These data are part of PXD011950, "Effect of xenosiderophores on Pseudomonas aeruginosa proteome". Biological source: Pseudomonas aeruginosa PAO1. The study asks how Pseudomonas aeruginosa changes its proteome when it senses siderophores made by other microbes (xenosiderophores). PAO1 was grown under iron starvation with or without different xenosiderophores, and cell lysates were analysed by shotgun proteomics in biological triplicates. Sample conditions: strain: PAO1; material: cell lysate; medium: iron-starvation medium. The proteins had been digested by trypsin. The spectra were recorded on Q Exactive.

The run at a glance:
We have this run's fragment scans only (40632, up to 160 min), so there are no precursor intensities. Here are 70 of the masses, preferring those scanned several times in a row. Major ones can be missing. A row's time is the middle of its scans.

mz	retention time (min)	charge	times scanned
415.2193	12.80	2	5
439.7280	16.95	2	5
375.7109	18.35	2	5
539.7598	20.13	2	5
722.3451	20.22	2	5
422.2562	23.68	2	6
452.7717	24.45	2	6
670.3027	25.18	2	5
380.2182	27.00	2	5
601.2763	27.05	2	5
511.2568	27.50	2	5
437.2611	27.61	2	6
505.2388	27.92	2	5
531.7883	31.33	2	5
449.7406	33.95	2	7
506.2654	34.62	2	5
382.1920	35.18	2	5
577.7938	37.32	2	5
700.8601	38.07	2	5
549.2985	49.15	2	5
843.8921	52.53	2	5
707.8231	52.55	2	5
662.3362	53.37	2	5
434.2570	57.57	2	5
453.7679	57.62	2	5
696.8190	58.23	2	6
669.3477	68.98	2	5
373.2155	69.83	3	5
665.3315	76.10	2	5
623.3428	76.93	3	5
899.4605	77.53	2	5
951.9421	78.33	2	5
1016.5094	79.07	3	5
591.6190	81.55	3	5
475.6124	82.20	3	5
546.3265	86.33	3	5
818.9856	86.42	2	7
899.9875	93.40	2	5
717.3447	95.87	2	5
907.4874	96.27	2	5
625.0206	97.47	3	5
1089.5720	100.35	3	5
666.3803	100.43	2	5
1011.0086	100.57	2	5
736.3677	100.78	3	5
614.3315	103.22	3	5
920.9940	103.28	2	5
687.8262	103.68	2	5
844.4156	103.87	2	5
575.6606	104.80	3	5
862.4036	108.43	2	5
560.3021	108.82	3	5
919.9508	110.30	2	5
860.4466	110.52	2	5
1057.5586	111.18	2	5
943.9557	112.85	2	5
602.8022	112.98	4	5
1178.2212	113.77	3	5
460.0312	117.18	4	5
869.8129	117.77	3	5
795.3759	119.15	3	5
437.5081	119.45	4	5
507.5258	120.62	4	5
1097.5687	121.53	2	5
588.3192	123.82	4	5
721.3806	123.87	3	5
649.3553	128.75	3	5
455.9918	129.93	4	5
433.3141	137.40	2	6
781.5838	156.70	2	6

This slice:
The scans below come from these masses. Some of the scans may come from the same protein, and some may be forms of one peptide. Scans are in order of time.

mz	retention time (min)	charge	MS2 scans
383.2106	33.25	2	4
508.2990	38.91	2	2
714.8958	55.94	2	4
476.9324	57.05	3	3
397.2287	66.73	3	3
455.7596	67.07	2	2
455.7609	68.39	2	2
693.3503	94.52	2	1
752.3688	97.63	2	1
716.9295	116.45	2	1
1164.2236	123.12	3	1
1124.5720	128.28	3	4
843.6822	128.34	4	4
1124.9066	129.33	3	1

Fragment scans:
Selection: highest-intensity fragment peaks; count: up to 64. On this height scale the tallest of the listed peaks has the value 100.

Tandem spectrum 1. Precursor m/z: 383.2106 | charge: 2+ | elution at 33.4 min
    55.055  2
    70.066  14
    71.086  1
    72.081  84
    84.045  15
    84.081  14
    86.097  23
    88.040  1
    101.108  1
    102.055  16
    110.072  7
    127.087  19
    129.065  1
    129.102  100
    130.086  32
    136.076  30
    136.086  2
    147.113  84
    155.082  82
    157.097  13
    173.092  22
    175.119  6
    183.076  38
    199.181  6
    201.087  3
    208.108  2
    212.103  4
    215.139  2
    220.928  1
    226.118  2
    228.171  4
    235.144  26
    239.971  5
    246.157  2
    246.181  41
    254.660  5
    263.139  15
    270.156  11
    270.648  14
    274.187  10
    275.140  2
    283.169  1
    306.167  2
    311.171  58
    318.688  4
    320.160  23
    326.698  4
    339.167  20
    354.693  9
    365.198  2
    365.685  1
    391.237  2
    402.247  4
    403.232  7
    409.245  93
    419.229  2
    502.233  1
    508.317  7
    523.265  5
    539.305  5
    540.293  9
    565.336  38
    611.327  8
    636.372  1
Peak labels: 72.081 imm(V) | 84.045 imm(E-H2O) | 84.081 imm(K-NH3) | 101.108 imm(K) | 102.055 a1 | 129.065 internal AG | 129.102 y1-H2O | 130.086 y1-NH3 | 136.076 imm(Y) | 147.113 y1 | 157.097 internal GV | 173.092 a2 | 183.076 b2-H2O | 201.087 b2 | 228.171 y2-H2O | 235.144 internal VY-CO | 246.181 y2 | 254.660 y4²⁺ | 263.139 internal VY | 283.169 y5²⁺ | 318.688 y6²⁺ | 320.160 internal GVY | 339.167 b4-H2O | 391.237 y3-H2O | 409.245 y3 | 419.229 internal GVYV | 502.233 b5-H2O | 508.317 y4 | 565.336 y5 | 636.372 y6
Match: EAGVYVK (99%)
Source protein: Large ribosomal subunit protein uL10 (rplJ, Q9HWC7)

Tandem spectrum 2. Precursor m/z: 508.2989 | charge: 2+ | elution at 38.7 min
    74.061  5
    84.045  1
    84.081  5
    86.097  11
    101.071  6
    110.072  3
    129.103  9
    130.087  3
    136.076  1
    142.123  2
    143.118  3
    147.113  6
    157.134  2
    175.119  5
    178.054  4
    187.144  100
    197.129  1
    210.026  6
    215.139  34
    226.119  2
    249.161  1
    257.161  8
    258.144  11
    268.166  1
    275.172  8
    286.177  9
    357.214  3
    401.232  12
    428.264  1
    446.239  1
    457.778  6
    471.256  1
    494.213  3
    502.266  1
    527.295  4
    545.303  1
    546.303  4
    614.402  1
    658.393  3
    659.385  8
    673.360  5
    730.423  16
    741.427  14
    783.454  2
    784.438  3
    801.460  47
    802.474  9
Peak labels: 74.061 a1 | 84.045 imm(Q-NH3) | 84.081 imm(K-NH3) | 86.097 imm(L/I) | 101.071 imm(Q) | 129.103 y1-H2O | 130.087 y1-NH3 | 147.113 y1 | 187.144 a2 | 197.129 b2-H2O | 215.139 b2 | 257.161 y2-H2O | 258.144 y2-NH3 | 268.166 b3-H2O | 275.172 y2 | 286.177 b3 | 357.214 b4 | 401.232 y7²⁺ | 457.778 y8²⁺ | 546.303 y4 | 659.385 y5 | 730.423 y6 | 741.427 b7 | 783.454 y7-H2O | 784.438 y7-NH3 | 801.460 y7
Match: TLAAIRDQK (99%)
Source protein: Large ribosomal subunit protein uL10 (rplJ, Q9HWC7)

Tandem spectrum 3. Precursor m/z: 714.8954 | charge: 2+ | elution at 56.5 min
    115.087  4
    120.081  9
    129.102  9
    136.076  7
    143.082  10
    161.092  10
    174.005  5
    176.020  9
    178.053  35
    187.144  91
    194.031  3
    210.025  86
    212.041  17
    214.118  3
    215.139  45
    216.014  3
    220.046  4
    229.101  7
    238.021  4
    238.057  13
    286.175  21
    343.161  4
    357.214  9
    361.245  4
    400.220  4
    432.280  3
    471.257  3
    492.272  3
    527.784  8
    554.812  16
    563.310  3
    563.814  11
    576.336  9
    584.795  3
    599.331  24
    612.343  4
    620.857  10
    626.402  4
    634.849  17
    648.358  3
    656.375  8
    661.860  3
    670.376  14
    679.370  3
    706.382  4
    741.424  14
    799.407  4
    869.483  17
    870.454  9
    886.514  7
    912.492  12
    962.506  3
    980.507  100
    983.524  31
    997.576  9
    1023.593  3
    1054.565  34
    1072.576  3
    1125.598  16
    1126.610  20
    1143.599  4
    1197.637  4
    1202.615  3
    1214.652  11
Against scan 2, the neutral mass is about 413.19 Da heavier. The peaks in common include scan 2's b2, b3, b4 and b7. Moved by the same mass: that scan's y5 to 1072.576 (y10 here), y6 to 1143.599 (y11 here), y7 to 1214.652 (y12 here).
Peak labels: 143.082 y2-H2O | 161.092 y2 | 187.144 a2 | 214.118 y3-H2O | 215.139 b2 | 286.175 b3 | 343.161 internal EAAA | 357.214 b4 | 400.220 internal KEAA | 527.784 y10-H2O²⁺ | 554.812 b10-H2O²⁺ | 563.310 y11-H2O²⁺ | 563.814 b10²⁺ | 599.331 b11²⁺ | 626.402 b6 | 634.849 b12²⁺ | 661.860 b13-NH3²⁺ | 670.376 b13²⁺ | 706.382 p-NH3²⁺ | 741.424 b7 | 869.483 b8 | 997.576 b9 | 1054.565 y10-H2O | 1072.576 y10 | 1125.598 y11-H2O | 1126.610 b10 | 1143.599 y11 | 1214.652 y12
Match: TLAAIRDQKEAAAA (99%)
Source protein: Large ribosomal subunit protein uL10 (rplJ, Q9HWC7)

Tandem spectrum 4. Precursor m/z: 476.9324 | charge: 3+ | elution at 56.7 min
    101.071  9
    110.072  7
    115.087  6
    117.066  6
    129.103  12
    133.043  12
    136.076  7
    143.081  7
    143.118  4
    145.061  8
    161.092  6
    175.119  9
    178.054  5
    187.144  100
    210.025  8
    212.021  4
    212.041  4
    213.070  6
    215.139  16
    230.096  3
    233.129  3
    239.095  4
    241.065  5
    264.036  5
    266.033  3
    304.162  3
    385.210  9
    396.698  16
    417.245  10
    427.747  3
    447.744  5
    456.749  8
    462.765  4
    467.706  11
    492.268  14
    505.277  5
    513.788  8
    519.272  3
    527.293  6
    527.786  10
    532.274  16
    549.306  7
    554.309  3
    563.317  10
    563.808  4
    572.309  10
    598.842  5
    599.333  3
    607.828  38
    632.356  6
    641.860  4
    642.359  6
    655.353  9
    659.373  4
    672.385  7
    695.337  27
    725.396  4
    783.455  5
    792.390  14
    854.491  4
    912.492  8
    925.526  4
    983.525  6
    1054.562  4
Same neutral mass as scan 3, in a different charge state and at about the same time. Recurring here: scan 3's b2, b11²⁺ and y2.
Peak labels: 101.071 imm(Q) | 143.081 y2-H2O | 161.092 y2 | 187.144 a2 | 215.139 b2 | 527.786 y10-H2O²⁺ | 572.309 y11²⁺ | 599.333 b11²⁺ | 607.828 y12²⁺ | 1054.562 y10-H2O
Match: TLAAIRDQKEAAAA (90%)
Source protein: Large ribosomal subunit protein uL10 (rplJ, Q9HWC7)

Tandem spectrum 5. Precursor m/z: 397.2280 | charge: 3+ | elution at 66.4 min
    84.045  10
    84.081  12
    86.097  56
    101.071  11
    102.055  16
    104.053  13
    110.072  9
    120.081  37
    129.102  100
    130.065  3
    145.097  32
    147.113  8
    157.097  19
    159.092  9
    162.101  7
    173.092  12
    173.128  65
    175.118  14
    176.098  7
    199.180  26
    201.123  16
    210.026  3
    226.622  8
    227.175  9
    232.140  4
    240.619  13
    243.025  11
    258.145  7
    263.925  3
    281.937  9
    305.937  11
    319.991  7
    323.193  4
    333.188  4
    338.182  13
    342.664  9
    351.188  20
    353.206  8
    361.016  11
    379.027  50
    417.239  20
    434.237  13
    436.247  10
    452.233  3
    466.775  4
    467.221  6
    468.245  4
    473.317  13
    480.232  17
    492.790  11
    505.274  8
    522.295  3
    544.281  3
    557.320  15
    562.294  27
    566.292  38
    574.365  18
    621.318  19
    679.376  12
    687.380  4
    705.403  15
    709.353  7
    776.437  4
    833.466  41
Peak labels: 84.081 imm(K-NH3) | 86.097 imm(L/I) | 104.053 imm(M) | 129.102 a2 | 147.113 y1 | 157.097 b2 | 258.145 b3 | 353.206 y6²⁺ | 417.239 y8²⁺ | 466.775 y9²⁺ | 473.317 y4 | 522.295 b11²⁺ | 574.365 y5 | 705.403 y6 | 776.437 y7 | 833.466 y8
Match: GVTVGAMTGLRK (99%)
Source protein: Large ribosomal subunit protein uL10 (rplJ, Q9HWC7)

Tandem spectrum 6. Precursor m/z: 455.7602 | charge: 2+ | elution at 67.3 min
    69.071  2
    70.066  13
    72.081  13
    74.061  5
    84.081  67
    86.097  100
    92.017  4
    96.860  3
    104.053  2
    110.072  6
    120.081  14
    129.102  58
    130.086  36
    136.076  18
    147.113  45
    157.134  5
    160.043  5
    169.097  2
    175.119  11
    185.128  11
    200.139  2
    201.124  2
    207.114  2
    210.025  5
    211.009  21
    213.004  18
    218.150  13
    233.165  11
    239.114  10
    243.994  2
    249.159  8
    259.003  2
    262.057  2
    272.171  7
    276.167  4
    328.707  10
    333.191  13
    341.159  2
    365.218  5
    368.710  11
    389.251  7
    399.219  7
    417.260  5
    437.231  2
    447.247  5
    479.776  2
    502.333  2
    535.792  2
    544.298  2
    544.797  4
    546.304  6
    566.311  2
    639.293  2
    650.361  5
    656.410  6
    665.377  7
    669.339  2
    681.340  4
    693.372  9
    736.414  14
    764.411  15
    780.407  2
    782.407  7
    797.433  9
Peak labels: 84.081 imm(K-NH3) | 86.097 imm(L/I) | 120.081 imm(F) | 129.102 y1-H2O | 130.086 y1-NH3 | 147.113 y1 | 200.139 y2-H2O | 201.124 y2-NH3 | 218.150 y2 | 233.165 a2 | 365.218 y3 | 399.219 y6²⁺ | 417.260 b3 | 447.247 p-NH3²⁺ | 546.304 b4 | 650.361 y5 | 665.377 a5 | 693.372 b5 | 736.414 a6 | 764.411 b6 | 780.407 y6-NH3 | 797.433 y6
Match: IFREFAK (99%)
Source protein: Large ribosomal subunit protein uL10 (rplJ, Q9HWC7)

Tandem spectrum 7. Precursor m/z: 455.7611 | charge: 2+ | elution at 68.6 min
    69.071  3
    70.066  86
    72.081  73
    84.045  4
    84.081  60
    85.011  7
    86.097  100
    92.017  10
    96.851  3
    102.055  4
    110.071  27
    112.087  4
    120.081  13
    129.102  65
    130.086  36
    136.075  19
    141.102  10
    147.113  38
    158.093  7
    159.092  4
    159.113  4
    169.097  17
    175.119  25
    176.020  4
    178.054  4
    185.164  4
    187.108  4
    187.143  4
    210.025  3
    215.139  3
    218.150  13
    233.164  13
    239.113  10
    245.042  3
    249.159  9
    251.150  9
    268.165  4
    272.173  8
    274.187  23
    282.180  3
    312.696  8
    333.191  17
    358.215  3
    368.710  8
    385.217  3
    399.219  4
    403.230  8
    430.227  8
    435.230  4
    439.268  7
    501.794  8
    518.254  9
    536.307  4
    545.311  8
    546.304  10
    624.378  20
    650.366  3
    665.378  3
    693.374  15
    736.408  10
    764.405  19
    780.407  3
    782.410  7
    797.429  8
Same precursor as scan 6. The peaks in common include scan 6's b4, b5, b6, y1, y2, y5, y6 and y6²⁺.
Peak labels: 84.045 imm(E-H2O) | 84.081 imm(K-NH3) | 86.097 imm(L/I) | 102.055 imm(E) | 112.087 imm(R-NH3) | 120.081 imm(F) | 129.102 y1-H2O | 130.086 y1-NH3 | 147.113 y1 | 218.150 y2 | 233.164 a2 | 399.219 y6²⁺ | 546.304 b4 | 650.366 y5 | 665.378 a5 | 693.374 b5 | 764.405 b6 | 780.407 y6-NH3 | 797.429 y6
Match: IFREFAK (95%)
Source protein: Large ribosomal subunit protein uL10 (rplJ, Q9HWC7)

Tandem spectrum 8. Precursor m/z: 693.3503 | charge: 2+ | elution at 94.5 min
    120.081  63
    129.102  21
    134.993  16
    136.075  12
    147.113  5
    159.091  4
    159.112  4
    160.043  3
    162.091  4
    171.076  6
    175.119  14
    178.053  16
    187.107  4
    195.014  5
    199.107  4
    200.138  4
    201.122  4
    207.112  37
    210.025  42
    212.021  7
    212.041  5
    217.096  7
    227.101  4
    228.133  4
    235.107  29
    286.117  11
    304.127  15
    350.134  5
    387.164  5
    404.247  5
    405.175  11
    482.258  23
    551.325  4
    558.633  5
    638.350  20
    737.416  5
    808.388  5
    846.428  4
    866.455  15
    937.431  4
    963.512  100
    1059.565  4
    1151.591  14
Peak labels: 120.081 imm(F) | 129.102 y1-H2O | 147.113 y1 | 159.112 internal VS-CO | 187.107 internal VS | 199.107 internal TP | 207.112 a2 | 217.096 b2-H2O | 227.101 internal PE | 235.107 b2 | 304.127 b3-H2O | 404.247 y4 | 405.175 b4-H2O | 482.258 y9²⁺ | 551.325 y5 | 638.350 y6 | 737.416 y7 | 866.455 y8 | 963.512 y9 | 1151.591 y11
Match: FSSTPEVSFSGLK (99%)
Source protein: FecR protein domain-containing protein (PA4035, Q9HWZ2)

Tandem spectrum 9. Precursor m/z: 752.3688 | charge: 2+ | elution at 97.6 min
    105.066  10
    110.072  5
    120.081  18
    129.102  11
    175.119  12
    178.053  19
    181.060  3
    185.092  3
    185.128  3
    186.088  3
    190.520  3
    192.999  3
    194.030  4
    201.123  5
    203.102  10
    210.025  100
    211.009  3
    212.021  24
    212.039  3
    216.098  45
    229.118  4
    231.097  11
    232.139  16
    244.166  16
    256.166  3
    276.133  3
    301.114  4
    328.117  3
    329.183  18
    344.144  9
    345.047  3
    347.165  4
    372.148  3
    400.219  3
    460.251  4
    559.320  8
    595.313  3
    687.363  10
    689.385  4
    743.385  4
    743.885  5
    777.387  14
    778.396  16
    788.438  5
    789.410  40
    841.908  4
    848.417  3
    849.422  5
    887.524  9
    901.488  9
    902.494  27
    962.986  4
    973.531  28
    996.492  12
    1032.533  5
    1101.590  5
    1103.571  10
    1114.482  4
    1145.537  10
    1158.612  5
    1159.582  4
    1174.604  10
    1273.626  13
Peak labels: 175.119 y1 | 203.102 a2 | 231.097 b2 | 232.139 y2 | 301.114 internal DGQ | 328.117 b3-H2O | 347.165 y3 | 372.148 internal DGQA | 460.251 y4 | 559.320 y5 | 789.410 y7 | 902.494 y8 | 973.531 y9 | 1101.590 y10 | 1158.612 y11 | 1273.626 y12
Match: TEDGQALTEVLDGR (99%)
Source protein: FecR protein domain-containing protein (PA4035, Q9HWZ2)

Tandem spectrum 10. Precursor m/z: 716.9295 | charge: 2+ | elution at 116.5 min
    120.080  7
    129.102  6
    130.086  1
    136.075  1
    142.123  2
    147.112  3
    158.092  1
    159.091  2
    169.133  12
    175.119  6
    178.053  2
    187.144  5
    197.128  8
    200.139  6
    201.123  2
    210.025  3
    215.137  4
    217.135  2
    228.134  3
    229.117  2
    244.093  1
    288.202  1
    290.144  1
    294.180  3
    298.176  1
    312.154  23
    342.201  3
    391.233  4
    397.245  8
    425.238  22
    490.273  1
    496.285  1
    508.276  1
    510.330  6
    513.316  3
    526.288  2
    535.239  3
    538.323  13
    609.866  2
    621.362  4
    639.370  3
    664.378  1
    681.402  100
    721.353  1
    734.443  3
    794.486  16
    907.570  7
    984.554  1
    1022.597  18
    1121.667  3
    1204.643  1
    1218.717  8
Peak labels: 158.092 y1-NH3 | 175.119 y1 | 187.144 a2 | 197.128 b2-H2O | 201.123 internal DL-CO | 215.137 b2 | 229.117 internal DL | 288.202 y2 | 294.180 b3-H2O | 298.176 internal TPV | 312.154 internal PVD | 342.201 internal DLL | 425.238 internal PVDL | 496.285 y4-NH3 | 508.276 b5-H2O | 513.316 y4 | 526.288 b5 | 538.323 internal PVDLL | 609.866 y11²⁺ | 621.362 b6-H2O | 639.370 b6 | 664.378 y6-NH3 | 681.402 y6 | 734.443 b7-H2O | 794.486 y7 | 907.570 y8 | 1022.597 y9 | 1121.667 y10 | 1218.717 y11
Match: LTPVDLLPAPQLR (99%)
Source protein: FecR protein domain-containing protein (PA4035, Q9HWZ2)

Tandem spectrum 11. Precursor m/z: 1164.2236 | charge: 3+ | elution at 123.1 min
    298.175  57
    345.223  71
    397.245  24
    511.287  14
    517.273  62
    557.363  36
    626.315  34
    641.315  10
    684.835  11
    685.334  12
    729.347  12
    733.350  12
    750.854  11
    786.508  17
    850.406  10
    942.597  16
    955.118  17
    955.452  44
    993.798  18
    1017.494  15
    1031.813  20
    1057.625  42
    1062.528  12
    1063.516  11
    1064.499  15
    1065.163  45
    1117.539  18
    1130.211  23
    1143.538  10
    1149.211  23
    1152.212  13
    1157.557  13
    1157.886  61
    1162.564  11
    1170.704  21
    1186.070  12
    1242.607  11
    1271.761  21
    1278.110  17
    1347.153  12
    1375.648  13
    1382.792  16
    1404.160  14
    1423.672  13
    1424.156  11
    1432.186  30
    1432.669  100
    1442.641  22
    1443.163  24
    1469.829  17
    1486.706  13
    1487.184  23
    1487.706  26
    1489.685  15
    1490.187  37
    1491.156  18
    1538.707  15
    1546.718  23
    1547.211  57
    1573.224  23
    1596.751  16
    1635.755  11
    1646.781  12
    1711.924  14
Peak labels: no assignments
Match: unidentified

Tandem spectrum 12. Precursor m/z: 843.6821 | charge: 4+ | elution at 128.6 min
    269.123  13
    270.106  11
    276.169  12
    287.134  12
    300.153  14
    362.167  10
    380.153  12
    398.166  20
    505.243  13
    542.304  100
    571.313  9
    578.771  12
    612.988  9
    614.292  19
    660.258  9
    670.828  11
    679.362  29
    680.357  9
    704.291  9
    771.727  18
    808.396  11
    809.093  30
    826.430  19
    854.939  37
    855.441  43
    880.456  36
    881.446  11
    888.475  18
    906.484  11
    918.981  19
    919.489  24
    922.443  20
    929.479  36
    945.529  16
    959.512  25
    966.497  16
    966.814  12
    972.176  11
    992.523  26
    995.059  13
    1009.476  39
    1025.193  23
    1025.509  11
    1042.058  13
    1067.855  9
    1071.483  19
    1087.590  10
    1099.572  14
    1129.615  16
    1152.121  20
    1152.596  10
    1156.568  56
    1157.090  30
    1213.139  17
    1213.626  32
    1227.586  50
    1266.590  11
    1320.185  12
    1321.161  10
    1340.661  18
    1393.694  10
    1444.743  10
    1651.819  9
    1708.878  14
Peak labels: 269.123 internal GTQ-H2O | 276.169 internal FK | 287.134 internal GTQ | 300.153 b3 | 362.167 internal FDV | 505.243 y10²⁺ | 542.304 y6 | 578.771 y11²⁺ | 612.988 y18³⁺ | 614.292 y12²⁺ | 670.828 y13²⁺ | 679.362 y7 | 808.396 y8 | 809.093 y23³⁺ | 826.430 y16²⁺ | 854.939 y17²⁺ | 855.441 y17²⁺+i | 880.456 y25³⁺ | 918.981 y18²⁺ | 919.489 y18²⁺+i | 922.443 y9 | 929.479 y26³⁺ | 972.176 y27³⁺ | 992.523 y19²⁺ | 1009.476 y10 | 1042.058 y20²⁺ | 1067.855 y30³⁺ | 1099.572 y21²⁺ | 1156.568 y11 | 1213.139 y23²⁺ | 1227.586 y12 | 1320.185 y25²⁺ | 1340.661 y13 | 1393.694 y26²⁺ | 1708.878 y17
Match: AVEGTQFDVLNDVFKGPTLIAFSNEHPGAAAR (99%)
Source protein: Large ribosomal subunit protein uL10 (rplJ, Q9HWC7)

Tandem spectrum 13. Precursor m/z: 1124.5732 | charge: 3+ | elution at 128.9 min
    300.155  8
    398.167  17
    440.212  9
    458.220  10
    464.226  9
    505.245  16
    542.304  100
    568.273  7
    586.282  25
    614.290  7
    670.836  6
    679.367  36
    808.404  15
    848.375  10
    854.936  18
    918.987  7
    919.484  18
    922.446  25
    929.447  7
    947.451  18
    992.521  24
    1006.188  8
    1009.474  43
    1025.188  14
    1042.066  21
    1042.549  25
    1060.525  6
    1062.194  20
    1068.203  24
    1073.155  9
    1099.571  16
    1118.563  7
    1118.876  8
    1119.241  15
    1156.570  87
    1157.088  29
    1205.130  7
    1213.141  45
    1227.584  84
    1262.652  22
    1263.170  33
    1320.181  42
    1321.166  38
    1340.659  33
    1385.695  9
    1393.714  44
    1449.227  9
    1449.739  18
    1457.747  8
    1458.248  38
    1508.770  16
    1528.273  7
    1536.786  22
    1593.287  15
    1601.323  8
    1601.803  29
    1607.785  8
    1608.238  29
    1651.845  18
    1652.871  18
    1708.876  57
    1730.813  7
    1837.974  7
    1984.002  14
The same neutral mass as scan 12, at another charge and at about the same time. Shared peaks include that scan's y17²⁺, y18²⁺, y19²⁺, y20²⁺, y21²⁺, y23²⁺, y25²⁺ and y26²⁺.
Peak labels: 300.155 b3 | 440.212 b5-H2O | 458.220 b5 | 505.245 y10²⁺ | 542.304 y6 | 568.273 b6-H2O | 586.282 b6 | 614.290 y12²⁺ | 670.836 y13²⁺ | 679.367 y7 | 808.404 y8 | 848.375 b8 | 854.936 y17²⁺ | 918.987 y18²⁺ | 922.446 y9 | 929.447 b9-H2O | 947.451 b9 | 992.521 y19²⁺ | 1009.474 y10 | 1042.066 y20²⁺ | 1060.525 b10 | 1099.571 y21²⁺ | 1118.563 p-H2O³⁺ | 1118.876 p-NH3³⁺ | 1156.570 y11 | 1213.141 y23²⁺ | 1227.584 y12 | 1262.652 y24²⁺ | 1320.181 y25²⁺ | 1340.659 y13 | 1393.714 y26²⁺ | 1449.227 y27-NH3²⁺ | 1449.739 y27-NH3²⁺+i | 1457.747 y27²⁺ | 1528.273 b29²⁺ | 1536.786 y29²⁺ | 1601.323 y30²⁺ | 1651.845 y16 | 1708.876 y17 | 1984.002 y19
Match: AVEGTQFDVLNDVFKGPTLIAFSNEHPGAAAR (99%)
Source protein: Large ribosomal subunit protein uL10 (rplJ, Q9HWC7)

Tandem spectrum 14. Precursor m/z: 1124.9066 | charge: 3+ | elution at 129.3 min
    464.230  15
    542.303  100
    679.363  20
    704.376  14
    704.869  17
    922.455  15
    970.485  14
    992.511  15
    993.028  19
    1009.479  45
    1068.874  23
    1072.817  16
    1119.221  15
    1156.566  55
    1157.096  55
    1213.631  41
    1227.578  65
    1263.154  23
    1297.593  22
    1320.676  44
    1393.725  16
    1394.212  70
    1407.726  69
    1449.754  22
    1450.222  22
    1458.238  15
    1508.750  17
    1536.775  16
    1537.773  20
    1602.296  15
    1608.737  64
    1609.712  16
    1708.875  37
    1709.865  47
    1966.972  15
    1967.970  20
Against scan 12, this peptide measures about 1.00 Da heavier. Shared peaks include scan 12's y6, y7, y9, y10, y11, y12, y17 and y19²⁺. Moved by the same mass, divided by the ion's charge: that scan's y23²⁺ to 1213.631, y25²⁺ to 1320.676, y26²⁺ to 1394.212.
Peak labels: 542.303 y6 | 679.363 y7 | 922.455 y9 | 992.511 y19²⁺ | 1009.479 y10 | 1119.221 p-NH3³⁺ | 1156.566 y11 | 1157.096 y22²⁺ | 1213.631 y23²⁺ | 1227.578 y12 | 1263.154 y24²⁺ | 1320.676 y25²⁺ | 1394.212 y26²⁺ | 1458.238 y27²⁺ | 1508.750 y28²⁺ | 1536.775 y15-H2O | 1537.773 y15-NH3 | 1708.875 y17 | 1709.865 y17+i
Match: AVEGTQFDVLN[+0.9840]DVFKGPTLIAFSNEHPGAAAR (70%)
Source protein: Large ribosomal subunit protein uL10 (rplJ, Q9HWC7), if the peptide is right

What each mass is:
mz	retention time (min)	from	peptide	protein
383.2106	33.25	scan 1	EAGVYVK	rplJ
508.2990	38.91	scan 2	TLAAIRDQK	rplJ
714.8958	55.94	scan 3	TLAAIRDQKEAAAA	rplJ
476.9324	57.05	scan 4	TLAAIRDQKEAAAA	rplJ
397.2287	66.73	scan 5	GVTVGAMTGLRK	rplJ
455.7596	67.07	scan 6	IFREFAK	rplJ
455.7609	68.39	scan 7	IFREFAK	rplJ
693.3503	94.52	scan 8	FSSTPEVSFSGLK	FecR protein domain-containing protein (Q9HWZ2)
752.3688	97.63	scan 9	TEDGQALTEVLDGR	FecR protein domain-containing protein (Q9HWZ2)
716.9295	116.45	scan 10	LTPVDLLPAPQLR	FecR protein domain-containing protein (Q9HWZ2)
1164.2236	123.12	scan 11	unknown	-
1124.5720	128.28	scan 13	AVEGTQFDVLNDVFKGPTLIAFSNEHPGAAAR	rplJ
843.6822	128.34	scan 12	AVEGTQFDVLNDVFKGPTLIAFSNEHPGAAAR	rplJ
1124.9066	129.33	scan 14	AVEGTQFDVLN[+0.9840]DVFKGPTLIAFSNEHPGAAAR (uncertain)	rplJ, if the peptide is right

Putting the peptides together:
- Scans 1, 2, 3, 4, 5, 6, 7, 12 and 13: 6 peptides of Large ribosomal subunit protein uL10 (rplJ, Q9HWC7). These scans cover residues 32-43, 47-53, 63-101 and 153-166 of its 166 residues. Scan 14 may belong here too.
- Scans 8, 9 and 10: 3 peptides of FecR protein domain-containing protein (PA4035, Q9HWZ2). These scans cover residues 170-183, 231-243 and 286-298 of its 333 residues.